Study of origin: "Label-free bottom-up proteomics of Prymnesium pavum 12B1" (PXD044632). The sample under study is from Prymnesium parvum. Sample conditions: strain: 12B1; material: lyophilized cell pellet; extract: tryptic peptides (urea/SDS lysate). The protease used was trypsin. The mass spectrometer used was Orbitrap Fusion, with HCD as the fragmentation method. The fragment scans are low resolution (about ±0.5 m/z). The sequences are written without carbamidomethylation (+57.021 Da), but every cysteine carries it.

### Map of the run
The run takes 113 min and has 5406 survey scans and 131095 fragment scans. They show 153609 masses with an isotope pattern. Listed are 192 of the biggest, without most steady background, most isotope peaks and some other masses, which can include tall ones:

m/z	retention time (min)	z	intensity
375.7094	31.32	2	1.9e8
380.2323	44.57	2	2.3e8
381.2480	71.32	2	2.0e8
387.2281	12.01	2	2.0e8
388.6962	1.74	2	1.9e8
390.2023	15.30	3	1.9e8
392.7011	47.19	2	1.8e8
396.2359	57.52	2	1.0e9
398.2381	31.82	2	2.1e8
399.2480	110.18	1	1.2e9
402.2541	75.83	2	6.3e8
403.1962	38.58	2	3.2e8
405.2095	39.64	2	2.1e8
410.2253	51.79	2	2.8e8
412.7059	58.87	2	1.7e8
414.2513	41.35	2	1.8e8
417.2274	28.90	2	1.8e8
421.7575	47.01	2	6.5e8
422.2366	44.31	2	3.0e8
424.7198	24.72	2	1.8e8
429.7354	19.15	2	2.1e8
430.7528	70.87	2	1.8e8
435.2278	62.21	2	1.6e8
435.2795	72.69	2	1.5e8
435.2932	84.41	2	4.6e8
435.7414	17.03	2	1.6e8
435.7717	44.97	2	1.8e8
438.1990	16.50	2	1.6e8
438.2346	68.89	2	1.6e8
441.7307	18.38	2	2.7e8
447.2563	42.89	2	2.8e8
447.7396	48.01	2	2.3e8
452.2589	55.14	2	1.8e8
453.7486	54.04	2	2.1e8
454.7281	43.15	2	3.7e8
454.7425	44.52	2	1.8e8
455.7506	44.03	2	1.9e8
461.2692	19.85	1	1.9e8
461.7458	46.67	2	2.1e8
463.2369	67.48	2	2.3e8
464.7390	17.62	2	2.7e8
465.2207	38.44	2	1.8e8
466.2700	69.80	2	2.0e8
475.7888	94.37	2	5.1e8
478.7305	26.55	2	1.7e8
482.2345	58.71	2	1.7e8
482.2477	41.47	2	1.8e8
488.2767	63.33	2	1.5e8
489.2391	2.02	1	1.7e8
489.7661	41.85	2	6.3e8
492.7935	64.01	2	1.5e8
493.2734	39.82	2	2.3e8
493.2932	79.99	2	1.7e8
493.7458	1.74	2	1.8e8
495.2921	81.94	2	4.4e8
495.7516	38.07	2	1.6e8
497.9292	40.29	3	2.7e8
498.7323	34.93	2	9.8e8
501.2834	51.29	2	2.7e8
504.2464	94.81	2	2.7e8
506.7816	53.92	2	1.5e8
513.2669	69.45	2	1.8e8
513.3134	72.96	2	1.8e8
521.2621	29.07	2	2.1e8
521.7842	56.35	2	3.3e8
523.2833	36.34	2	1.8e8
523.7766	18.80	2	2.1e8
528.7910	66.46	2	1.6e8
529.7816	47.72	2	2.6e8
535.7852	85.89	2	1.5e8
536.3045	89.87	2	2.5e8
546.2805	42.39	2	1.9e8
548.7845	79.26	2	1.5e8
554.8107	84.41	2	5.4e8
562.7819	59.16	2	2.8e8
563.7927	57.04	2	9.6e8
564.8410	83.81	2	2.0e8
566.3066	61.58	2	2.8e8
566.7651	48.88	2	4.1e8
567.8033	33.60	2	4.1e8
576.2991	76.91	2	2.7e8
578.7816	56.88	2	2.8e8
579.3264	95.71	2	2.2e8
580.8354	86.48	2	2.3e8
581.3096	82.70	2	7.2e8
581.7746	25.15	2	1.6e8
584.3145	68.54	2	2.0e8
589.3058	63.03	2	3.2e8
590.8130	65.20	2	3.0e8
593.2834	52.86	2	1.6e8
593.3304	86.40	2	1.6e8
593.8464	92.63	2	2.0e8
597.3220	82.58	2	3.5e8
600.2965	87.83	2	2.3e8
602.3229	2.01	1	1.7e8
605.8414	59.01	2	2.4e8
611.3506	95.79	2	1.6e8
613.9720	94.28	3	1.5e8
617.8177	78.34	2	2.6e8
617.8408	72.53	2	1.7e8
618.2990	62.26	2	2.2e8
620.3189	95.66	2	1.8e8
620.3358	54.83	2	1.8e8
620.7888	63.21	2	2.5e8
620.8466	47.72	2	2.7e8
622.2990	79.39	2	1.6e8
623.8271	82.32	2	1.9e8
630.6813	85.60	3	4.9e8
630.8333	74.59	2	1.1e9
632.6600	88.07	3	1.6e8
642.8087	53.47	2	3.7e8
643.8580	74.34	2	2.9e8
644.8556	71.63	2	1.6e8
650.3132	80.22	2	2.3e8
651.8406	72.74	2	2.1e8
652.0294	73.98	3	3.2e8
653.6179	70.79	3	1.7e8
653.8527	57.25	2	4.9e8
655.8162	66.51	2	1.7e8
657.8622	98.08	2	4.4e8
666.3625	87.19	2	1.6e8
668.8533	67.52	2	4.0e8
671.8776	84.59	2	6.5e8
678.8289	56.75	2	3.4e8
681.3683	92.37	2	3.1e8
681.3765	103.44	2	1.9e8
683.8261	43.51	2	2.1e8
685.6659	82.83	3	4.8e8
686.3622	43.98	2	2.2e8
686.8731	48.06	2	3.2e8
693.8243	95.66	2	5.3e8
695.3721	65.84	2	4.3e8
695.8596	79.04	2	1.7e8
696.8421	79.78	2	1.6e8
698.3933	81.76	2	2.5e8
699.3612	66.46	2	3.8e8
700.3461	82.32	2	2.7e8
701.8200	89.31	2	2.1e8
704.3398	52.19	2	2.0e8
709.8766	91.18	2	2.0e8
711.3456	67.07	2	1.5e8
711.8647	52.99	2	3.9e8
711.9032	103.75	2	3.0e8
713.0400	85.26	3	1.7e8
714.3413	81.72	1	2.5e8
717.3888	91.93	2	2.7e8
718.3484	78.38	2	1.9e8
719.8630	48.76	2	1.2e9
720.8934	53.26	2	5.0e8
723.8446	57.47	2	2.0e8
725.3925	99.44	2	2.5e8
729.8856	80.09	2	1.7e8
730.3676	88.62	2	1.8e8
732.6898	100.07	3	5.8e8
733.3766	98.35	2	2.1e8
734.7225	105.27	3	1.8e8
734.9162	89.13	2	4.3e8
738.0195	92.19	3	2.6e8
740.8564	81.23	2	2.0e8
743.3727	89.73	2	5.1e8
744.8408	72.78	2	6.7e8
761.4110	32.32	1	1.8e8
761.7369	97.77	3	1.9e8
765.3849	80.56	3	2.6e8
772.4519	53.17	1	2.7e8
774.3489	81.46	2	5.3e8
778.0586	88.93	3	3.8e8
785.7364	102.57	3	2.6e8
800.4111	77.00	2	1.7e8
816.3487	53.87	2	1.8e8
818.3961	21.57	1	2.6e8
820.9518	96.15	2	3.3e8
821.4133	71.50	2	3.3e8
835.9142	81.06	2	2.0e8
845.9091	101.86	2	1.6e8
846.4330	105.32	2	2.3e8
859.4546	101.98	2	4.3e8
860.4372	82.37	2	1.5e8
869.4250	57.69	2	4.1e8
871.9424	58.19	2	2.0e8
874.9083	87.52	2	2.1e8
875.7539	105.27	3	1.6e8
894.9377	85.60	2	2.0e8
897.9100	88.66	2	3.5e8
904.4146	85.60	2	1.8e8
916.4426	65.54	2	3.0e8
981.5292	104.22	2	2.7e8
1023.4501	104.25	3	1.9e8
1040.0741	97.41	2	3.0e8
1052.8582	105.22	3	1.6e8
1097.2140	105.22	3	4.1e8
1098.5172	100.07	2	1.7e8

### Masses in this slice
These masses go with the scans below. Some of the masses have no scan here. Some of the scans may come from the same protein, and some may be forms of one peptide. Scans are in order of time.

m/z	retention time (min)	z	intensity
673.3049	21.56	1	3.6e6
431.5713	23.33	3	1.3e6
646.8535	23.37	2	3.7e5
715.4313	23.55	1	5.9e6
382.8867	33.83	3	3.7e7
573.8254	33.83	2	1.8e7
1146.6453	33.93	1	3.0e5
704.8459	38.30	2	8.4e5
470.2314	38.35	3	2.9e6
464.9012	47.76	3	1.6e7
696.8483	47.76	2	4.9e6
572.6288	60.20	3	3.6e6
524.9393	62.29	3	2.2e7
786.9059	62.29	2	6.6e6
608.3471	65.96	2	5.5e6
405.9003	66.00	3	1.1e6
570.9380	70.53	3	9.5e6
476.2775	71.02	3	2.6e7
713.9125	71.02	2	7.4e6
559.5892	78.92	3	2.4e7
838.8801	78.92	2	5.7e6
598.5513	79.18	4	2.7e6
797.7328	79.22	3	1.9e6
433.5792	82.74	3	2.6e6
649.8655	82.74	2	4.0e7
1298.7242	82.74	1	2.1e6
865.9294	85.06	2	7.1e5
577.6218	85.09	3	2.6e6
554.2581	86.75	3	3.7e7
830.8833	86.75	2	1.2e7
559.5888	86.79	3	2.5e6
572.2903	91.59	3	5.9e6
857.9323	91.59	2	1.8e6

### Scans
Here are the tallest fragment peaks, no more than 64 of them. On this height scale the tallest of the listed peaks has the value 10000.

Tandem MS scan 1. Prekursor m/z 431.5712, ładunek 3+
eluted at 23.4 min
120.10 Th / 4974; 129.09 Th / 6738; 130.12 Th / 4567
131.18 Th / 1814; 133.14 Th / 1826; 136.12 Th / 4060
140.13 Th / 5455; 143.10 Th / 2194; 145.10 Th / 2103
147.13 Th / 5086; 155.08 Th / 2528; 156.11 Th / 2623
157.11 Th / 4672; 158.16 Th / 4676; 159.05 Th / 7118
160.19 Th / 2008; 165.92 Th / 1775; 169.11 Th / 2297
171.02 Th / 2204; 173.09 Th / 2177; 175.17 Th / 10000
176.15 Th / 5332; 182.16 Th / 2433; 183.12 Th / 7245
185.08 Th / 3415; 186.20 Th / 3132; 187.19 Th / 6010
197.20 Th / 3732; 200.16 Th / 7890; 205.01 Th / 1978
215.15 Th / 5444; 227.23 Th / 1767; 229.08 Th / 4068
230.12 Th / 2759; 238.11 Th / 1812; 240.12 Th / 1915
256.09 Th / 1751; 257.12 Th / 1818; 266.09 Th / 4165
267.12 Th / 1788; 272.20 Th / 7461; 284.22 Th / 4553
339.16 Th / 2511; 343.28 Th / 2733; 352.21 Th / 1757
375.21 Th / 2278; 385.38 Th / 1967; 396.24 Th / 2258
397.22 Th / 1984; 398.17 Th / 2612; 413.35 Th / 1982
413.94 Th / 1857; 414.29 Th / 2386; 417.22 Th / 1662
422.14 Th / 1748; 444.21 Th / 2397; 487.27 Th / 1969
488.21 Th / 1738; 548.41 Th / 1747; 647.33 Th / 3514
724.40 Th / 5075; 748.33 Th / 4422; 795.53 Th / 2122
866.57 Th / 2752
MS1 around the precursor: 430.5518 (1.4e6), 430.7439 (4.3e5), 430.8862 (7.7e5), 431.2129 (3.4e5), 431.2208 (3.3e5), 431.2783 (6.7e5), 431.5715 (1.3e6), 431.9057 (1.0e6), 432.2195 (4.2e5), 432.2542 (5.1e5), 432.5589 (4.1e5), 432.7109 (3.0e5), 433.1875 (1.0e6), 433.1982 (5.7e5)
Call: AQQVAAGAQALHK
ID confidence: 90%
Fragment ions: y(1) = 147.13, y(2) = 284.22, y(7) = 724.40, y(8) = 795.53, y(8)^2 = 398.17, y(9) = 866.57, b(2) = 200.16, b(9)^2 = 413.35, y(1)-H2O = 129.09, b(2)-H2O = 182.16, y(8)^3 or y(2)-H2O = 266.09

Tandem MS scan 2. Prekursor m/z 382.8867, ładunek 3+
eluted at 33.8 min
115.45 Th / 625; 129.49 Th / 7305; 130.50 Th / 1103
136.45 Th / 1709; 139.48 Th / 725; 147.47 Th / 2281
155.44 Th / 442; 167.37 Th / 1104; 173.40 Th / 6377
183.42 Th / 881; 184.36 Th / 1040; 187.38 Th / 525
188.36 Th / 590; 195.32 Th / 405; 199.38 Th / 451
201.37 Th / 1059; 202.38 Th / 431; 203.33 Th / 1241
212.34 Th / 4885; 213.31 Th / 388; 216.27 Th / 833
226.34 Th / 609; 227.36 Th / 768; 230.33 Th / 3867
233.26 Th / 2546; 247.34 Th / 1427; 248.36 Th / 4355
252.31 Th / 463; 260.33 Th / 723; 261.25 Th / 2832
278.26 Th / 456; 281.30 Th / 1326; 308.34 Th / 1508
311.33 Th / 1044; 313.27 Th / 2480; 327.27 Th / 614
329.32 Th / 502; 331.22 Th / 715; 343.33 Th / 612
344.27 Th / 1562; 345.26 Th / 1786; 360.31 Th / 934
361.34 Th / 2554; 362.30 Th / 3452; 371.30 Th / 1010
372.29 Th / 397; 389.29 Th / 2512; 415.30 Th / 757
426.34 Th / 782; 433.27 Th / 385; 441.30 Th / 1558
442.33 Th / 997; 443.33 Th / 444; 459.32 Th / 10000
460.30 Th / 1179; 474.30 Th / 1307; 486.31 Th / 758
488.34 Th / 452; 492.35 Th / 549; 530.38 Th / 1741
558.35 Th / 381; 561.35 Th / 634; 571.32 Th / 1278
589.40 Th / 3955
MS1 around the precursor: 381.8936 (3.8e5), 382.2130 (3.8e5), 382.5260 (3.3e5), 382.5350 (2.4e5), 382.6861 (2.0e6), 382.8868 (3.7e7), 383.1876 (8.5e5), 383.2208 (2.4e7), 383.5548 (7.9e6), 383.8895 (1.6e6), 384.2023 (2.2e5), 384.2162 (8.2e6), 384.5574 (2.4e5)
Call: SLKPYVPNTK
ID confidence: 99%
Fragment ions: y(2) = 248.36, y(3) = 362.30, y(4) = 459.32, y(5) = 558.35, y(6)^2 = 361.34, y(9)^2 = 530.38, b(3) = 329.32, b(4) = 426.34, b(5) = 589.40, y(3)-H2O = 344.27, b(3)-H2O = 311.33, y(4)-H2O or b(8)-H2O^2 = 441.30, y(4) iso1 = 460.30

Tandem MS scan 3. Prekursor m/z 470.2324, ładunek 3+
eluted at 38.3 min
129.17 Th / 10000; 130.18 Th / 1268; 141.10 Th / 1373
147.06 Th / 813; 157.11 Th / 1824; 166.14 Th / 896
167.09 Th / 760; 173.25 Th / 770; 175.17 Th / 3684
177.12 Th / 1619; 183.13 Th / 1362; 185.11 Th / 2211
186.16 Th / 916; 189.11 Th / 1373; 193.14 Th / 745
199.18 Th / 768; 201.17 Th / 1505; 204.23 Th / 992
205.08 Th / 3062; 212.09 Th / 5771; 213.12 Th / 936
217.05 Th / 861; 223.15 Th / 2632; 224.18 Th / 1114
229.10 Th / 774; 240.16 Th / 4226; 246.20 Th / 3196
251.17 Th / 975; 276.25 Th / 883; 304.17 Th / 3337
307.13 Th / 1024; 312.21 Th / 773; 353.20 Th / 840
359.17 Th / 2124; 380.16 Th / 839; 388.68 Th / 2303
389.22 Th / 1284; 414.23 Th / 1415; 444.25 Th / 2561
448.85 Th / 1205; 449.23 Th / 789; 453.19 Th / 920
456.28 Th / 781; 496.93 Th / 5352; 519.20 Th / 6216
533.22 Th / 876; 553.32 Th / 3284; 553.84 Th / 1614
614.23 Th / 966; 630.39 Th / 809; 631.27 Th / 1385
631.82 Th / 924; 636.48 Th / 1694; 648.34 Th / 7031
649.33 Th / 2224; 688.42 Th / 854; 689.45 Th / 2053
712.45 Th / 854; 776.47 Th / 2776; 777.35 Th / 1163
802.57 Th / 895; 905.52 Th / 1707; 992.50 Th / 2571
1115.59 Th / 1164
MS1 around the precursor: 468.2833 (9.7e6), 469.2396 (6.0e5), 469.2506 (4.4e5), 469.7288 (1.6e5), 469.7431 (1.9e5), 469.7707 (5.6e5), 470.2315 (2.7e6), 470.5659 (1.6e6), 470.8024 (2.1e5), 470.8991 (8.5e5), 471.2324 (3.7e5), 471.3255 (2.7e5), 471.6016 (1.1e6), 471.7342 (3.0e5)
Call: M[+15.9949]GVLSEKECIAR
ID confidence: 99%
Fragment ions: y(1) = 175.17, y(2) = 246.20, y(3) = 359.17, y(4) = 519.20, y(5) = 648.34, y(6) = 776.47, y(6)^2 = 388.68, y(7) = 905.52, y(7)^2 = 453.19, y(8) = 992.50, y(8)^2 = 496.93, y(9)^2 = 553.32, y(11)^2 = 631.82, b(2) = 205.08, b(3) = 304.17, y(1)-H2O = 157.11, y(2)-NH3 = 229.10, a(2) = 177.12, a(3) = 276.25, y(5) iso1 = 649.33, y(6) iso1 = 777.35

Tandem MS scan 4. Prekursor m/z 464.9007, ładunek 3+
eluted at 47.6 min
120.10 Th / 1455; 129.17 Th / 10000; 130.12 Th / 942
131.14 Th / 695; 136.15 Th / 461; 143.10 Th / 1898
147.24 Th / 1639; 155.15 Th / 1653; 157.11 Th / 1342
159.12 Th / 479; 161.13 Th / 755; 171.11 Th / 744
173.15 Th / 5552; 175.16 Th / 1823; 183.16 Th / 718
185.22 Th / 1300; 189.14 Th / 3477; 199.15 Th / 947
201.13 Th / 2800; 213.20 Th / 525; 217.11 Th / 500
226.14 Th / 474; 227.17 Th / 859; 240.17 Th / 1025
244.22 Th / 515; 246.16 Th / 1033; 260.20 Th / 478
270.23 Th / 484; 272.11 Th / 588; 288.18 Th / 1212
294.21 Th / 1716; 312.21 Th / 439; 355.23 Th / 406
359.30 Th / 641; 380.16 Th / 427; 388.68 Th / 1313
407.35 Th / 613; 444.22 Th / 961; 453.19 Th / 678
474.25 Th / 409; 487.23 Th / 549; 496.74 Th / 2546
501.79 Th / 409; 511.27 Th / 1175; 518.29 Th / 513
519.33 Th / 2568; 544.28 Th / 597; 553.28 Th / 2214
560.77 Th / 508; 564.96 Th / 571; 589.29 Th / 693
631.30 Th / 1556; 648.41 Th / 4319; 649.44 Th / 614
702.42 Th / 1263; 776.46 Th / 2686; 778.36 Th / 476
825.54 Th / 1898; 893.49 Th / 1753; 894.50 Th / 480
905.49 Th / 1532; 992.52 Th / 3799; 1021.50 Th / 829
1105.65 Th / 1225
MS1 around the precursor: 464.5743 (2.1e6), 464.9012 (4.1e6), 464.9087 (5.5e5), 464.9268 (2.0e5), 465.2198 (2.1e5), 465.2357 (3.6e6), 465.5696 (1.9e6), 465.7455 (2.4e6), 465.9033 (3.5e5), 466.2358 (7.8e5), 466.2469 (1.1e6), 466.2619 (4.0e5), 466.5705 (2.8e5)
Relative to scan 3, this peptide measures about 16.00 Da lighter. Recurring here: scan 3's y(5), y(6), y(6)^2, y(7), y(7)^2, y(8), y(8)^2 and y(9)^2. Shifted by that mass: scan 3's b(2) to 189.14, b(3) to 288.18.
Call: MGVLSEKECIAR
ID confidence: 99%
Fragment ions: y(1) = 175.16, y(2) = 246.16, y(3) = 359.30, y(4) = 519.33, y(5) = 648.41, y(6) = 776.46, y(6)^2 = 388.68, y(7) = 905.49, y(7)^2 = 453.19, y(8) = 992.52, y(8)^2 = 496.74, y(9) = 1105.65, y(9)^2 = 553.28, b(2) = 189.14, b(3) = 288.18, b(4)^2 = 201.13, y(1)-H2O = 157.11, b(2)-H2O = 171.11, b(3)-H2O = 270.23, a(2) = 161.13, y(5)-NH3 or y(11)^2 = 631.30, y(5) iso1 = 649.44

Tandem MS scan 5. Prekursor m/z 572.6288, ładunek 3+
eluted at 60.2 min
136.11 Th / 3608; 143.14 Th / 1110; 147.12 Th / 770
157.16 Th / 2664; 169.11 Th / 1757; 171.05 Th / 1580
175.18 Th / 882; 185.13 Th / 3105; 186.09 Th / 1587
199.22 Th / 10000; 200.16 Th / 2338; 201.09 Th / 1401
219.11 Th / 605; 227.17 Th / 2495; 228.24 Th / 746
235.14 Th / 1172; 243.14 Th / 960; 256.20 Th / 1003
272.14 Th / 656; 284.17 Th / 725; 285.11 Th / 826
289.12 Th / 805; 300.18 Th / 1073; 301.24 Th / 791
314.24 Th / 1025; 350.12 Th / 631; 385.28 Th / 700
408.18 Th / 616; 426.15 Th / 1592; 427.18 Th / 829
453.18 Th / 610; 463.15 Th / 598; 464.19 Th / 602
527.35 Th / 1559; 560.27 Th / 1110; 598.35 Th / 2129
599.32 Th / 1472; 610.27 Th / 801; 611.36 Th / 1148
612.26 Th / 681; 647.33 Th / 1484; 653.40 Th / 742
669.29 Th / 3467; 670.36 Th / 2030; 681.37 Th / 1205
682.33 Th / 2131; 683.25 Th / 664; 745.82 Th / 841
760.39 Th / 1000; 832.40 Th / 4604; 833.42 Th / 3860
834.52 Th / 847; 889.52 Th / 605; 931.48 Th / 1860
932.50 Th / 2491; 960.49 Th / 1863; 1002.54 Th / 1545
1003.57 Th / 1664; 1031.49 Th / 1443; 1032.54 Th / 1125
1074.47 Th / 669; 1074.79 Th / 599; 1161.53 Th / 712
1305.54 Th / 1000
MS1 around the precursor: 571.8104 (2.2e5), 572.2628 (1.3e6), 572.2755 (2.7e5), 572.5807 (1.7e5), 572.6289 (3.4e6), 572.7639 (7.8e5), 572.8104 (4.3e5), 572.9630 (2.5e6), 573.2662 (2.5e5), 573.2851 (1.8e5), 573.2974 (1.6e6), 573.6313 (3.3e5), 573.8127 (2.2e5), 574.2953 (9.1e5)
Call: LLGQGSSAAVYAATHNR
ID confidence: 99%
Fragment ions: y(1) = 175.18, y(2) = 289.12, y(3) = 426.15, y(4) = 527.35, y(5) = 598.35, y(6) = 669.29, y(7) = 832.40, y(8) = 931.48, y(9) = 1002.54, y(15)^2 = 745.82, b(2) = 227.17, b(3) = 284.17, b(5)^2 = 235.14, b(12)^2 = 560.27, y(1)-H2O = 157.16, y(2)-NH3 = 272.14, y(3)-H2O = 408.18, a(2) = 199.22, a(3) = 256.20, immonium Y = 136.11

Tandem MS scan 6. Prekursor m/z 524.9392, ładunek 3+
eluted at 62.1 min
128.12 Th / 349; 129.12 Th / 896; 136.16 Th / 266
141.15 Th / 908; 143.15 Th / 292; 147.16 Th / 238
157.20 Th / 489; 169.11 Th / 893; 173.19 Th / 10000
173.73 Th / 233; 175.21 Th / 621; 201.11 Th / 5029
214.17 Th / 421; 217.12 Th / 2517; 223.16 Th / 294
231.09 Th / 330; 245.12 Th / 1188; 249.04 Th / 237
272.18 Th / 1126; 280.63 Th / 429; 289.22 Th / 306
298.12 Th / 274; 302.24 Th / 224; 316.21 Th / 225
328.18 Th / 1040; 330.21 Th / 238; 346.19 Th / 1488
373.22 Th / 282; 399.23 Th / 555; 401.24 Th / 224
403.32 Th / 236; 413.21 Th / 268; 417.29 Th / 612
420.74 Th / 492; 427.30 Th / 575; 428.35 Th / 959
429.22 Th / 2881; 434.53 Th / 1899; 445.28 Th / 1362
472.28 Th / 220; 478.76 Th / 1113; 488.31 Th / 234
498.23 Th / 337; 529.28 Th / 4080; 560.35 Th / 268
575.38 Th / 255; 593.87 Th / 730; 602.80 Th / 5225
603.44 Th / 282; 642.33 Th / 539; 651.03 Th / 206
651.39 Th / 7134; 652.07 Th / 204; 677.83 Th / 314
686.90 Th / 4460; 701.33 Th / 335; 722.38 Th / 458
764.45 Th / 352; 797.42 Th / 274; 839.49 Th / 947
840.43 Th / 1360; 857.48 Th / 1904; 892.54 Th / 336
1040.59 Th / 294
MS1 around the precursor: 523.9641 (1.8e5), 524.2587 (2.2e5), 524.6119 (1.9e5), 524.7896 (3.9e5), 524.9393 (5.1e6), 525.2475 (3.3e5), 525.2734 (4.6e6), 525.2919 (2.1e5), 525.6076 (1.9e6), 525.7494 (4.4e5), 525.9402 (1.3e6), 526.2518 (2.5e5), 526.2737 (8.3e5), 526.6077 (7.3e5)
Call: SIAPFTVPAEDRNR
ID confidence: 99%
Fragment ions: y(1) = 175.21, y(2) = 289.22, y(3) = 445.28, y(3)^2 = 223.16, y(4) = 560.35, y(7) = 857.48, y(7)^2 = 429.22, y(8)^2 = 478.76, y(9)^2 = 529.28, y(10)^2 = 602.80, y(11)^2 = 651.39, y(12)^2 = 686.90, b(2) = 201.11, b(3) = 272.18, y(1)-H2O = 157.20, y(3)-H2O = 427.30, y(7)-NH3 = 840.43, a(2) = 173.19, a(5) = 488.31, y(11)^3 or b(9)-NH3^2 = 434.53

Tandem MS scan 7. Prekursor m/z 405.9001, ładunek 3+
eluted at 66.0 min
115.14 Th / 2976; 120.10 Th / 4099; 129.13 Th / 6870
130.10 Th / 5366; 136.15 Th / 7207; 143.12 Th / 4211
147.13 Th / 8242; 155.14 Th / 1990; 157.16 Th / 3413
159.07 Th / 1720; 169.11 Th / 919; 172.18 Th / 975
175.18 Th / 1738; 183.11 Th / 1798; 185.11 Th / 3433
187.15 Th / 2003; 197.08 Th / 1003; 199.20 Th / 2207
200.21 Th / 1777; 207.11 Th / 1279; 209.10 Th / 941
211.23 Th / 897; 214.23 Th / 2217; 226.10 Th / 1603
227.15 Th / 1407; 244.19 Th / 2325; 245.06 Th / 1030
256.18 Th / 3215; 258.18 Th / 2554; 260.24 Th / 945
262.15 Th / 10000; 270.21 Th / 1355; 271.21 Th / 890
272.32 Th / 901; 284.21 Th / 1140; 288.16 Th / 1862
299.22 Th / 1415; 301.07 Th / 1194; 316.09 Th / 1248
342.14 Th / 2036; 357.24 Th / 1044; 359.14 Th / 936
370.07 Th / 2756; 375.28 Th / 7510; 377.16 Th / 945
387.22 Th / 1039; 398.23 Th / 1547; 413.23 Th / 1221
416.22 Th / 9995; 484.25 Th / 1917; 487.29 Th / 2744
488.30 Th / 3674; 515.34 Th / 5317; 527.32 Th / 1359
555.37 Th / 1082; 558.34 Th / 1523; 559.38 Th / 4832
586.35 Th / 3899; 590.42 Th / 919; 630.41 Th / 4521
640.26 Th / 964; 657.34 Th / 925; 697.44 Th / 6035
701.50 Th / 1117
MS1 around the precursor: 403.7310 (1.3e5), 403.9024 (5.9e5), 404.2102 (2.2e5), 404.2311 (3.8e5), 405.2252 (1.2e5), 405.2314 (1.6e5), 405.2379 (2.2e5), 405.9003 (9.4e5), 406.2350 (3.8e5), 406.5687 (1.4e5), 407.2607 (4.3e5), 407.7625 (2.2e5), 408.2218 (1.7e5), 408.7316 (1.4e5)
Call: KATDVAAALLDK
ID confidence: 99%
Fragment ions: y(1) = 147.13, y(2) = 262.15, y(3) = 375.28, y(4) = 488.30, y(5) = 559.38, y(6) = 630.41, y(7) = 701.50, b(4) = 416.22, b(5) = 515.34, b(5)^2 = 258.18, b(6) = 586.35, b(7) = 657.34, y(1)-H2O = 129.13, y(2)-H2O = 244.19, y(3)-H2O = 357.24, b(2)-NH3 = 183.11, b(3)-NH3 = 284.21, b(4)-H2O = 398.23, a(2) = 172.18, a(5) = 487.29

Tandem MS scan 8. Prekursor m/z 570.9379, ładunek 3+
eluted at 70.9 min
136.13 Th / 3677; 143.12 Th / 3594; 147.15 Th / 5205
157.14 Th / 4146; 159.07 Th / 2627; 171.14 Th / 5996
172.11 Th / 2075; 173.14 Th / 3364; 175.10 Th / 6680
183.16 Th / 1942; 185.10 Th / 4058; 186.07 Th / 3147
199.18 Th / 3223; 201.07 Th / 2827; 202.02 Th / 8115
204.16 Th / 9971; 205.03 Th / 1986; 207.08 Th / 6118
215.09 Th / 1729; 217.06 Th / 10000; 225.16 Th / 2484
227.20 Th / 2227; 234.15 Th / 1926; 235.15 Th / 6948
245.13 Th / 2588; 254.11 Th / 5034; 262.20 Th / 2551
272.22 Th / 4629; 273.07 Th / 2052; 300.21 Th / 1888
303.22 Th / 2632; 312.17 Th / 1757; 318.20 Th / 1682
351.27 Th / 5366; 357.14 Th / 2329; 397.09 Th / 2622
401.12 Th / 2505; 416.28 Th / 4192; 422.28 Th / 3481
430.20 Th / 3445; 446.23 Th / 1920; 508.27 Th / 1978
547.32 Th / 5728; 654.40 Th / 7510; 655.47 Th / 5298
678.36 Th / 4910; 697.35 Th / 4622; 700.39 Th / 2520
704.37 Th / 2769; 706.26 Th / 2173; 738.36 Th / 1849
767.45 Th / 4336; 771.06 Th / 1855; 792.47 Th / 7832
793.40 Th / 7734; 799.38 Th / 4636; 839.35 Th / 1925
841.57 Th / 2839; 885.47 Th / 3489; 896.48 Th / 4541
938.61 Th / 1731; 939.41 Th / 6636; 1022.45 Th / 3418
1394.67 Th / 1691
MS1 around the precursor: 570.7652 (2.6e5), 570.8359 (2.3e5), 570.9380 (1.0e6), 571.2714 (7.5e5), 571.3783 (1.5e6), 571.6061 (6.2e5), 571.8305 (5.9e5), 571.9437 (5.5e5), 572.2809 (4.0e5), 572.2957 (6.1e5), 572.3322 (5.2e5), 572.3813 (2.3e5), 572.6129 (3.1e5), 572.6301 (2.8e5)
Call: LGM[+15.9949]SGQVHNAMFAFGK
ID confidence: 99%
Fragment ions: y(1) = 147.15, y(2) = 204.16, y(3) = 351.27, y(4) = 422.28, y(6) = 700.39, y(8) = 885.47, y(9) = 1022.45, y(13)^2 = 697.35, y(14)^2 = 771.06, y(15)^2 = 799.38, b(2) = 171.14, b(3) = 318.20, b(3)-H2O = 300.21, a(2) = 143.12

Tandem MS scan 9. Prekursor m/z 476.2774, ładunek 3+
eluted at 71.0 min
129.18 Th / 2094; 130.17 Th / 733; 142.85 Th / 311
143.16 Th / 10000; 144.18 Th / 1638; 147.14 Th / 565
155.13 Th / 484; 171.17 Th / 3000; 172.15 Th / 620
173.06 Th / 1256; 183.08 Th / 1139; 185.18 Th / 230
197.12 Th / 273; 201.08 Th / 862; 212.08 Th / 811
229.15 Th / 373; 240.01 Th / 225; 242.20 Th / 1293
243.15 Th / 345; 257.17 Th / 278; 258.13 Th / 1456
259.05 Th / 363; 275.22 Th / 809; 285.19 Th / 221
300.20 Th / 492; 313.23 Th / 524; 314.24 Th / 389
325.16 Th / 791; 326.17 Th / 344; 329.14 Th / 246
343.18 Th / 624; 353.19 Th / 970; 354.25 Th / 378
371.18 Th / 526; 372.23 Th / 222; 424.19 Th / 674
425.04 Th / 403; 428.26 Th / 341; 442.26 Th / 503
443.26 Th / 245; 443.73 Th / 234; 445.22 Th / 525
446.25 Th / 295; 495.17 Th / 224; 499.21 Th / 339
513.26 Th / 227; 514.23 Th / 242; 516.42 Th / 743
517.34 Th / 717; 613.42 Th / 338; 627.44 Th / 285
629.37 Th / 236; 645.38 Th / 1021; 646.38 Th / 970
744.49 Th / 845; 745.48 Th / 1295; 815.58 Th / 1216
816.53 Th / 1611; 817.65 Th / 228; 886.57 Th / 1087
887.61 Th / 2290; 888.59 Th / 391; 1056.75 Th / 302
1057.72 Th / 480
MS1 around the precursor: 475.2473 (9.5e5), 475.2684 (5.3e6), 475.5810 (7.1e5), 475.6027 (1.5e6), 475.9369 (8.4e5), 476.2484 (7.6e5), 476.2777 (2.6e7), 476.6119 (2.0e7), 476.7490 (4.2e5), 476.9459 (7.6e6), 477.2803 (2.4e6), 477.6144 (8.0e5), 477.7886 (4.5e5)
Call: AVEAGLAAVEAGIKK
ID confidence: 99%
Fragment ions: y(1) = 147.14, y(2) = 275.22, y(5) = 516.42, y(6) = 645.38, y(7) = 744.49, y(8) = 815.58, y(9) = 886.57, y(9)^2 = 443.73, y(11) = 1056.75, b(2) = 171.17, b(3) = 300.20, b(4) = 371.18, b(5) = 428.26, y(2)-NH3 = 258.13, y(6)-H2O = 627.44, a(2) = 143.16, a(4) = 343.18, y(1)-H2O or y(2)-H2O^2 = 129.18, b(4)-H2O or y(11)^3 = 353.19

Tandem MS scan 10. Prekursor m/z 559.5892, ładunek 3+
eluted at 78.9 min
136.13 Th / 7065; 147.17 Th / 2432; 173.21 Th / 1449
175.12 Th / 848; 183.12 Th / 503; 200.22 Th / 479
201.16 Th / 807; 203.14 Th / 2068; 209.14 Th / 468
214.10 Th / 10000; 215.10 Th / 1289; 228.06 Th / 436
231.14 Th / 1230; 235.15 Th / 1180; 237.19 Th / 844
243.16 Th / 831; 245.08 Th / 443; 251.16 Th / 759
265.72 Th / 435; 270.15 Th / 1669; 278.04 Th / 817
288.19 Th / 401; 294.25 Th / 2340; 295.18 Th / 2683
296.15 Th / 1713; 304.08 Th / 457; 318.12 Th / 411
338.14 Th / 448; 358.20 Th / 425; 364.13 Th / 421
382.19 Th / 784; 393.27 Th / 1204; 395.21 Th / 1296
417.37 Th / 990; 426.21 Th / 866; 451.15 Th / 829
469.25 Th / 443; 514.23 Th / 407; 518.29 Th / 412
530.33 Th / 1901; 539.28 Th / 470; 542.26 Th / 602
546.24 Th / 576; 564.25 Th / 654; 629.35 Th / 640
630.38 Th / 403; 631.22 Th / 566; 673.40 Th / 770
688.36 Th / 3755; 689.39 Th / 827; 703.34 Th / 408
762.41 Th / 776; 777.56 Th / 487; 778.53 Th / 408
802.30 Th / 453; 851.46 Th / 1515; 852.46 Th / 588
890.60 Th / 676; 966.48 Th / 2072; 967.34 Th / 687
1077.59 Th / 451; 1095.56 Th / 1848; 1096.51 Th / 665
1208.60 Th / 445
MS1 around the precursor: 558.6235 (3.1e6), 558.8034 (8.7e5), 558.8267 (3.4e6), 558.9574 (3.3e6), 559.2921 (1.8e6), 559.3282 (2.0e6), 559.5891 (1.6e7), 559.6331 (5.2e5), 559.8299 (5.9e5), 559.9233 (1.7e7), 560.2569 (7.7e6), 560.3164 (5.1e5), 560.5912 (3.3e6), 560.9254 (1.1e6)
Call: FM[+15.9949]SSLEDYGTHVFK
ID confidence: 99%
Fragment ions: y(1) = 147.17, y(2) = 294.25, y(3) = 393.27, y(4) = 530.33, y(4)^2 = 265.72, y(6) = 688.36, y(7) = 851.46, y(7)^2 = 426.21, y(8) = 966.48, y(9) = 1095.56, y(10) = 1208.60, b(2) = 295.18, b(3) = 382.19, b(4) = 469.25, b(4)^2 = 235.15, y(7)-H2O^2 = 417.37, y(9)-H2O^2 = 539.28, b(3)-H2O = 364.13, b(4)-H2O = 451.15, b(5)-H2O = 564.25, immonium Y = 136.13, y(6) iso1 = 689.39, y(7) iso1 = 852.46, y(8) iso1 = 967.34, y(9) iso1 = 1096.51

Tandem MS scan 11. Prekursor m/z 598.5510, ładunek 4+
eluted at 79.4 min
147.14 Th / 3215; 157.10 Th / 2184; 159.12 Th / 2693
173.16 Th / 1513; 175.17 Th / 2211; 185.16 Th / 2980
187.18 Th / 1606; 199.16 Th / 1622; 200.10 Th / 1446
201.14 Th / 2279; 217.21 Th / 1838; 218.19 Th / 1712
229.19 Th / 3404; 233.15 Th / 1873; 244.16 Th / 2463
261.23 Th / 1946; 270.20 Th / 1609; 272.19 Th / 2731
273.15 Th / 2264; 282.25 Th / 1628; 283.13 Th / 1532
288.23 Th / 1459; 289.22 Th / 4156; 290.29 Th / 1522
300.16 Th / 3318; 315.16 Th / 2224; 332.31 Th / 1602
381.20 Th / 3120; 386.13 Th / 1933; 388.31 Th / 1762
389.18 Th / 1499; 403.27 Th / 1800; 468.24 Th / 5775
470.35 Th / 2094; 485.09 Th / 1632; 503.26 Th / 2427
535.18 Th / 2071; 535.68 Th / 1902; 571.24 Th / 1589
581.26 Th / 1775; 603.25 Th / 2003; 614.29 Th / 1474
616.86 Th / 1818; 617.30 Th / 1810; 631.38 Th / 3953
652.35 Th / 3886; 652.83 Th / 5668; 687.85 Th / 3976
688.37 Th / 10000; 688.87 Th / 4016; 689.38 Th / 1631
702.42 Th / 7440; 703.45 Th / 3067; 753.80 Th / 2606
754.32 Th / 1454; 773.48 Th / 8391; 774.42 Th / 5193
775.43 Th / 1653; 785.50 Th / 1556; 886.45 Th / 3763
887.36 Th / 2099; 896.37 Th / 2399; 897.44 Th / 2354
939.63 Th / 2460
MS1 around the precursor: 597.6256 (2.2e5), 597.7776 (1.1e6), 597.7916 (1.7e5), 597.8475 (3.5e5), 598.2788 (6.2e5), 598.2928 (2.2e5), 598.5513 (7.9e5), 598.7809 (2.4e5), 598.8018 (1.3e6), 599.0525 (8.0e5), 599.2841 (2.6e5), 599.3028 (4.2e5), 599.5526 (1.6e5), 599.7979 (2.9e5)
Call: VKADRDEASPYAAMLAAQDVAAK
ID confidence: 99%
Fragment ions: y(1) = 147.14, y(2) = 218.19, y(3) = 289.22, y(4) = 388.31, y(5) = 503.26, y(6) = 631.38, y(7) = 702.42, y(8) = 773.48, y(9) = 886.45, b(11)^2 = 616.86, b(12)^2 = 652.35, b(13)^2 = 687.85, y(2)-NH3 = 201.14, y(3)-NH3 = 272.19, b(3)-NH3 = 282.25, y(15)^2 or b(14)^2 = 753.80, y(7) iso1 = 703.45, y(8) iso1 = 774.42, y(9) iso1 = 887.36

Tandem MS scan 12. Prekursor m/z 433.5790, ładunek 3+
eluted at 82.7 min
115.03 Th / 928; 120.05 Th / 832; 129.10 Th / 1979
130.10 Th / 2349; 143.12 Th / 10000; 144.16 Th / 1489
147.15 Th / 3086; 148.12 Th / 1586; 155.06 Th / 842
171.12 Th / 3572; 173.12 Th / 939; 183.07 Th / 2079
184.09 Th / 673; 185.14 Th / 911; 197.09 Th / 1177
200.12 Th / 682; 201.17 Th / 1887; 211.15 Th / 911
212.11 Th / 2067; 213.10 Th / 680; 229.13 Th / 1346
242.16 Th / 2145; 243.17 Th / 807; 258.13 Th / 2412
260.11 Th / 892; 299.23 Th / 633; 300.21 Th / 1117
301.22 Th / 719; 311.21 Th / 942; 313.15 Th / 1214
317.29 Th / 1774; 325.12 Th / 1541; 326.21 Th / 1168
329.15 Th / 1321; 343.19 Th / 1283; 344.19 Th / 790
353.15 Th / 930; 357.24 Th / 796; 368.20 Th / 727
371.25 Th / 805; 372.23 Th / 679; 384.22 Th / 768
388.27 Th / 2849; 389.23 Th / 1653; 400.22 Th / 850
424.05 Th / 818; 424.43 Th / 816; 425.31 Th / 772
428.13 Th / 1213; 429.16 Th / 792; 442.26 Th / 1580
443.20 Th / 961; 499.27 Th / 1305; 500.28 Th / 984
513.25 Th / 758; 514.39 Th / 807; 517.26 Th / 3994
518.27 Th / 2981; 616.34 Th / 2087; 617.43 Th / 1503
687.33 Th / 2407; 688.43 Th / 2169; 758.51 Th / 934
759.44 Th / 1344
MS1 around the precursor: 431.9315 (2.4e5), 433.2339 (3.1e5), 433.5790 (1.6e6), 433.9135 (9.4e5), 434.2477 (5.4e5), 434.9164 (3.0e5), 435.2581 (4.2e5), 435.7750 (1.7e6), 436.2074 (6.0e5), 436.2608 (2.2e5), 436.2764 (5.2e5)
Relative to scan 9, the neutral mass is about 128.10 Da lighter. The peaks in common include that scan's b(2), b(3), b(5) and y(1). Shifted by that mass: that scan's y(5) to 388.27 (y(4) here), y(6) to 517.26 (y(5) here), y(7) to 616.34 (y(6) here), y(8) to 687.33 (y(7) here), y(9) to 758.51 (y(8) here).
Call: AVEAGLAAVEAGIK
ID confidence: 99%
Fragment ions: y(1) = 147.15, y(2) = 260.11, y(3) = 317.29, y(4) = 388.27, y(5) = 517.26, y(6) = 616.34, y(7) = 687.33, y(8) = 758.51, b(2) = 171.12, b(3) = 300.21, b(5) = 428.13, y(1)-H2O = 129.10, y(1)-NH3 = 130.10, y(2)-H2O = 242.16, y(3)-H2O = 299.23, y(5)-H2O = 499.27, b(4)-H2O = 353.15, a(2) = 143.12, a(4) = 343.19, a(5) = 400.22, a(6) = 513.25

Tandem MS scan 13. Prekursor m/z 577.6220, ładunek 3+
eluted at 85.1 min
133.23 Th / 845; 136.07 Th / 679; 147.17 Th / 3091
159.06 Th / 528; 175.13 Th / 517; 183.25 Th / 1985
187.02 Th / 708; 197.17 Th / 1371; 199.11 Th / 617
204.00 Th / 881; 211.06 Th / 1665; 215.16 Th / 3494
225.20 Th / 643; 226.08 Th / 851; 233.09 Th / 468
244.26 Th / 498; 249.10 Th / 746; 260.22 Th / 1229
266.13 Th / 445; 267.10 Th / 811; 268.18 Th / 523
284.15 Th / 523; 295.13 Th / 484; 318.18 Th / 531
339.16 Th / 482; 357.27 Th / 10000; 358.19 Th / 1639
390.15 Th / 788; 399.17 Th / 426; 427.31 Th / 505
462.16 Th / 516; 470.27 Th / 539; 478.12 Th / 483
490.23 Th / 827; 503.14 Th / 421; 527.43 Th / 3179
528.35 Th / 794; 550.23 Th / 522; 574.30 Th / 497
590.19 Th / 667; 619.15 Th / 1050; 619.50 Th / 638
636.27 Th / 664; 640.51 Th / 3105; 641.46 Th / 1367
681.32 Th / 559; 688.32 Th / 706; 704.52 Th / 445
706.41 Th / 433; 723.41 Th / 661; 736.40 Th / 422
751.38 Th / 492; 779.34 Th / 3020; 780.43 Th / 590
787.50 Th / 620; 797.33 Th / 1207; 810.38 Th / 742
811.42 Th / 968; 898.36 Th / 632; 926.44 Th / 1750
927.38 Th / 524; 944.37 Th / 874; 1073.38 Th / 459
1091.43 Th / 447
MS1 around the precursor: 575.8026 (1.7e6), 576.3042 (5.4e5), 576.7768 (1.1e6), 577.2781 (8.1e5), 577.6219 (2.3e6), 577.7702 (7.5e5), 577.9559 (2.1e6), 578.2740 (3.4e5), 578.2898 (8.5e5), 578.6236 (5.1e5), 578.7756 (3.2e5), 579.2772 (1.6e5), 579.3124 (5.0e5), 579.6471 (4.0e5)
Call: EIQHECFM[+15.9949]LGIPLK
ID confidence: 99%
Fragment ions: y(1) = 147.17, y(2) = 260.22, y(3) = 357.27, y(4) = 470.27, y(5) = 527.43, y(6) = 640.51, y(7) = 787.50, b(6) = 797.33, b(6)^2 = 399.17, b(7) = 944.37, b(8) = 1091.43, b(2)-H2O = 225.20, b(2)-NH3 = 226.08, b(4)-H2O = 490.23, b(6)-H2O = 779.34, b(7)-H2O = 926.44, a(2) = 215.16, y(3) iso1 = 358.19, y(5) iso1 = 528.35, y(6) iso1 = 641.46, b(6)-H2O iso1 = 780.43

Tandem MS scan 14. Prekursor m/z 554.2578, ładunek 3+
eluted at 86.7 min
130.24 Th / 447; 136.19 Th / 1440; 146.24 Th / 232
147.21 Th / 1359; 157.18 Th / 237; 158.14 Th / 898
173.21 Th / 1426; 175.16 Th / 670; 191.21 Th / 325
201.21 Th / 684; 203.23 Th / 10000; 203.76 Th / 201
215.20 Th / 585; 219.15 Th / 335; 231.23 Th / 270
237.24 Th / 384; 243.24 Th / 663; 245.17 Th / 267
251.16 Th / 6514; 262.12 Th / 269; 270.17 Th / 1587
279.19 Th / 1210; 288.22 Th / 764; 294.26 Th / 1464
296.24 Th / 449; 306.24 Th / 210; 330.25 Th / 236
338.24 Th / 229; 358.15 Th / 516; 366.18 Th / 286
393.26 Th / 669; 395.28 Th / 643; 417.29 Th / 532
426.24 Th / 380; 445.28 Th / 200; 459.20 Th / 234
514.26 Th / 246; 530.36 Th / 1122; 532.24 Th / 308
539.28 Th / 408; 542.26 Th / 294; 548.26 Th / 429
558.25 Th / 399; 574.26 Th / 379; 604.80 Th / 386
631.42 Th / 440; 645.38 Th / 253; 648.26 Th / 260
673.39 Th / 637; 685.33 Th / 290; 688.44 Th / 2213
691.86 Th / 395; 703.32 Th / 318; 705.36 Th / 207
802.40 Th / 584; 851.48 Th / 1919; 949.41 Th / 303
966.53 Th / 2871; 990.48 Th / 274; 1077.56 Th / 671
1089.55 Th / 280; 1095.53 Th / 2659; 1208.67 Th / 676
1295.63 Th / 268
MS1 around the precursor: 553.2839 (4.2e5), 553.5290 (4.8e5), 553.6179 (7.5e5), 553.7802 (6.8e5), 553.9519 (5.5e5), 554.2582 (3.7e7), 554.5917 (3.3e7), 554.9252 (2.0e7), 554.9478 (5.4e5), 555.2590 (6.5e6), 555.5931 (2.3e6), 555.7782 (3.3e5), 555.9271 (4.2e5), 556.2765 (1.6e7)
Compared with scan 10, this peptide measures about 15.99 Da lighter. The peaks in common include that scan's y(3), y(4), y(6), y(7), y(7)^2, y(8), y(9) and y(10). Shifted by that mass: that scan's b(2) to 279.19, b(3) to 366.18.
Call: FMSSLEDYGTHVFK
ID confidence: 99%
Fragment ions: y(1) = 147.21, y(2) = 294.26, y(3) = 393.26, y(4) = 530.36, y(5) = 631.42, y(6) = 688.44, y(7) = 851.48, y(7)^2 = 426.24, y(8) = 966.53, y(9) = 1095.53, y(10) = 1208.67, y(10)^2 = 604.80, y(11) = 1295.63, y(12)^2 = 691.86, b(2) = 279.19, b(3) = 366.18, y(9)-H2O = 1077.56, a(2) = 251.16, a(3) = 338.24, immonium Y = 136.19

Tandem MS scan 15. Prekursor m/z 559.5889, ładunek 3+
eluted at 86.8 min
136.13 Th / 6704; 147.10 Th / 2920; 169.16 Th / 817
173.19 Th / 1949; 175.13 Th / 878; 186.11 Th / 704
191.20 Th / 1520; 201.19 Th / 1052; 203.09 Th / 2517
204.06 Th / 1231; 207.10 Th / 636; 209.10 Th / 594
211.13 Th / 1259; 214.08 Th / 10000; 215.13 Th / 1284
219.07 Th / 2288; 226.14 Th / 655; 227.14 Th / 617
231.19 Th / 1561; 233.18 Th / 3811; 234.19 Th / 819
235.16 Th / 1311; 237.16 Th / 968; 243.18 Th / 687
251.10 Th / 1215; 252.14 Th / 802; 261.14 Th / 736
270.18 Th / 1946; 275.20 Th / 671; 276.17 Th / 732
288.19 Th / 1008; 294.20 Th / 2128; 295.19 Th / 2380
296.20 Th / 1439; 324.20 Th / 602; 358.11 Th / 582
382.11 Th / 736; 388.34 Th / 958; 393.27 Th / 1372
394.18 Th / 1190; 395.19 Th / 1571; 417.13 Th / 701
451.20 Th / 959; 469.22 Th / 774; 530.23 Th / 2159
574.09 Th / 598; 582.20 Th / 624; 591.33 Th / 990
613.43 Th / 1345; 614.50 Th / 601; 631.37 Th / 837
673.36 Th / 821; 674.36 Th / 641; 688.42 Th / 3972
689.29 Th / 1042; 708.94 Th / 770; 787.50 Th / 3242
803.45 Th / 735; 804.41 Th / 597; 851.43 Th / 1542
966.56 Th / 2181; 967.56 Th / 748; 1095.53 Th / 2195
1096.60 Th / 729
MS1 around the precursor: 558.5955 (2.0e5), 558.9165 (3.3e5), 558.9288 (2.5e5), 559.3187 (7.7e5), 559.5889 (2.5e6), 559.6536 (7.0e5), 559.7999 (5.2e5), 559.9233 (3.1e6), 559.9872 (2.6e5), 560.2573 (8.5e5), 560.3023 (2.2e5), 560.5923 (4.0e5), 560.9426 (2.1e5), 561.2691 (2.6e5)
The same precursor as scan 10, but 8 min later. Recurring here: that scan's y(1), y(2), y(3), y(4), y(6), y(7), y(8) and y(9).
Call: FM[+15.9949]SSLEDYGTHVFK
ID confidence: 99%
Fragment ions: y(1) = 147.10, y(2) = 294.20, y(3) = 393.27, y(4) = 530.23, y(5) = 631.37, y(6) = 688.42, y(7) = 851.43, y(8) = 966.56, y(9) = 1095.53, b(2) = 295.19, b(3) = 382.11, b(4) = 469.22, b(5) = 582.20, y(2)-H2O = 276.17, y(5)-H2O = 613.43, b(4)-H2O = 451.20, immonium Y = 136.13, y(5)-H2O iso1 = 614.50, y(6) iso1 = 689.29, y(8) iso1 = 967.56, y(9) iso1 = 1096.60

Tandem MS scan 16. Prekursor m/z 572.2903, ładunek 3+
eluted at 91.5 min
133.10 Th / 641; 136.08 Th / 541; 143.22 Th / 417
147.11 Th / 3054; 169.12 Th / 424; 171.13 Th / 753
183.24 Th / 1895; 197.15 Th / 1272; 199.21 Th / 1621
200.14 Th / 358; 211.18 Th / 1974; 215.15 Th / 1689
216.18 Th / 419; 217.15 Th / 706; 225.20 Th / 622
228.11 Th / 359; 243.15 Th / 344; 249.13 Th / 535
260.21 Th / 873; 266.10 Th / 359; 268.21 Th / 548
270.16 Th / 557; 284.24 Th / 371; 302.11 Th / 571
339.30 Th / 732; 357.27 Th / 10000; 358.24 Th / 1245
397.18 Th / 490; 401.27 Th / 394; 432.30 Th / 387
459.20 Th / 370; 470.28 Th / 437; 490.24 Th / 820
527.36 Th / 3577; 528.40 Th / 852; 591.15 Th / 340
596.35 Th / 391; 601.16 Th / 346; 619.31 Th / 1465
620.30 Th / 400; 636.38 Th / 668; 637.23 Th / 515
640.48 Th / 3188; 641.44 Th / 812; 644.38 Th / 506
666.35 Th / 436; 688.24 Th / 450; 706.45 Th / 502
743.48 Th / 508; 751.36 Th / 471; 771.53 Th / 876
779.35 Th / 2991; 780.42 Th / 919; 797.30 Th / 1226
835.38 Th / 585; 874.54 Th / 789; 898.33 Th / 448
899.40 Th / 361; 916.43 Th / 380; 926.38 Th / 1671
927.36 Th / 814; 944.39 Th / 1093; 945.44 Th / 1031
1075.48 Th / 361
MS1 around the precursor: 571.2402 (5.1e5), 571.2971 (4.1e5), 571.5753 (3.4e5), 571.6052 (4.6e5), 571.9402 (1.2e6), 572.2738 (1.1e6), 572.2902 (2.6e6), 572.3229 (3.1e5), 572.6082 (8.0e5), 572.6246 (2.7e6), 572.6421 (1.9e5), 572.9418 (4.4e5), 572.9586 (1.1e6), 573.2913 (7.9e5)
Against scan 13, the neutral mass is about 16.00 Da lighter. Recurring here: that scan's b(6), b(7), y(1), y(2), y(3), y(4), y(5) and y(6). Shifted by that mass: scan 13's b(8) to 1075.48, y(7) to 771.53.
Call: EIQHECFMLGIPLK
ID confidence: 99%
Fragment ions: y(1) = 147.11, y(2) = 260.21, y(3) = 357.27, y(4) = 470.28, y(5) = 527.36, y(6) = 640.48, y(7) = 771.53, b(6) = 797.30, b(7) = 944.39, b(8) = 1075.48, y(3)-H2O = 339.30, b(2)-H2O = 225.20, b(4)-H2O = 490.24, b(5)-H2O = 619.31, b(6)-H2O = 779.35, b(7)-H2O = 926.38, a(2) = 215.15, y(3) iso1 = 358.24, y(5) iso1 = 528.40, y(6) iso1 = 641.44, b(6)-H2O iso1 = 780.42, b(7)-H2O iso1 = 927.36

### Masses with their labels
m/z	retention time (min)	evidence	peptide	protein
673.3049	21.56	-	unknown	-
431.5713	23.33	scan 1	AQQVAAGAQALHK	BRO1 domain-containing protein (A0AB34JTN4)
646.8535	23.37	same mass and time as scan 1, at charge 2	AQQVAAGAQALHK	BRO1 domain-containing protein (A0AB34JTN4)
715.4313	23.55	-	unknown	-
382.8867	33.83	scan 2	SLKPYVPNTK	GS catalytic domain-containing protein (A0AB34II45)
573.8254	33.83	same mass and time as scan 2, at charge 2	SLKPYVPNTK	GS catalytic domain-containing protein (A0AB34II45)
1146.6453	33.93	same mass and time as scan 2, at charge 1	SLKPYVPNTK	GS catalytic domain-containing protein (A0AB34II45)
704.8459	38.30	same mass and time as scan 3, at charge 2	M[+15.9949]GVLSEKECIAR	GS catalytic domain-containing protein (A0AB34II45)
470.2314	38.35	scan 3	M[+15.9949]GVLSEKECIAR	GS catalytic domain-containing protein (A0AB34II45)
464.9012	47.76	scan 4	MGVLSEKECIAR	GS catalytic domain-containing protein (A0AB34II45)
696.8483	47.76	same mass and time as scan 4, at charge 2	MGVLSEKECIAR	GS catalytic domain-containing protein (A0AB34II45)
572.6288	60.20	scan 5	LLGQGSSAAVYAATHNR	Calmodulin (A0AB34JEC8)
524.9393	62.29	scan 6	SIAPFTVPAEDRNR	GS catalytic domain-containing protein (A0AB34II45)
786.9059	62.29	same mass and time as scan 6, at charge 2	SIAPFTVPAEDRNR	GS catalytic domain-containing protein (A0AB34II45)
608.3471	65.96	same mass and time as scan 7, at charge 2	KATDVAAALLDK	GS catalytic domain-containing protein (A0AB34II45)
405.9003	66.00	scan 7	KATDVAAALLDK	GS catalytic domain-containing protein (A0AB34II45)
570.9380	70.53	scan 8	LGM[+15.9949]SGQVHNAMFAFGK	GS catalytic domain-containing protein (A0AB34II45)
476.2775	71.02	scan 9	AVEAGLAAVEAGIKK	GS catalytic domain-containing protein (A0AB34II45)
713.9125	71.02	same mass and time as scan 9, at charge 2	AVEAGLAAVEAGIKK	GS catalytic domain-containing protein (A0AB34II45)
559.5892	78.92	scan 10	FM[+15.9949]SSLEDYGTHVFK	GS catalytic domain-containing protein (A0AB34II45)
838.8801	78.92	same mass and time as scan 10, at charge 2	FM[+15.9949]SSLEDYGTHVFK	GS catalytic domain-containing protein (A0AB34II45)
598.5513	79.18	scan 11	VKADRDEASPYAAMLAAQDVAAK	40S ribosomal protein S14 (A0AB34JHK8)
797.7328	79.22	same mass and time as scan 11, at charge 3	VKADRDEASPYAAMLAAQDVAAK	40S ribosomal protein S14 (A0AB34JHK8)
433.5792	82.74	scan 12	AVEAGLAAVEAGIK	GS catalytic domain-containing protein (A0AB34II45)
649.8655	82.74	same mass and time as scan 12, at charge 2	AVEAGLAAVEAGIK	GS catalytic domain-containing protein (A0AB34II45)
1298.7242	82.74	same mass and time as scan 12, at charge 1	AVEAGLAAVEAGIK	GS catalytic domain-containing protein (A0AB34II45)
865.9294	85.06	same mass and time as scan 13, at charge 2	EIQHECFM[+15.9949]LGIPLK	GS catalytic domain-containing protein (A0AB34II45)
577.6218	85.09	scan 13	EIQHECFM[+15.9949]LGIPLK	GS catalytic domain-containing protein (A0AB34II45)
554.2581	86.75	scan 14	FMSSLEDYGTHVFK	GS catalytic domain-containing protein (A0AB34II45)
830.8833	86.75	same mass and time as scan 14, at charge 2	FMSSLEDYGTHVFK	GS catalytic domain-containing protein (A0AB34II45)
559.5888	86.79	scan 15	FM[+15.9949]SSLEDYGTHVFK	GS catalytic domain-containing protein (A0AB34II45)
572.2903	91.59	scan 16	EIQHECFMLGIPLK	GS catalytic domain-containing protein (A0AB34II45)
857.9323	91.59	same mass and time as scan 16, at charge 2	EIQHECFMLGIPLK	GS catalytic domain-containing protein (A0AB34II45)

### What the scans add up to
- Scans 2, 3, 4, 6, 7, 8, 9, 10, 12, 13, 14, 15 and 16: 9 peptides of GS catalytic domain-containing protein (AB1Y20_014018, A0AB34II45). These scans cover residues 28-41, 102-117, 276-289, 440-449, 457-470, 519-530, 579-590 and 630-644 of its 707 residues.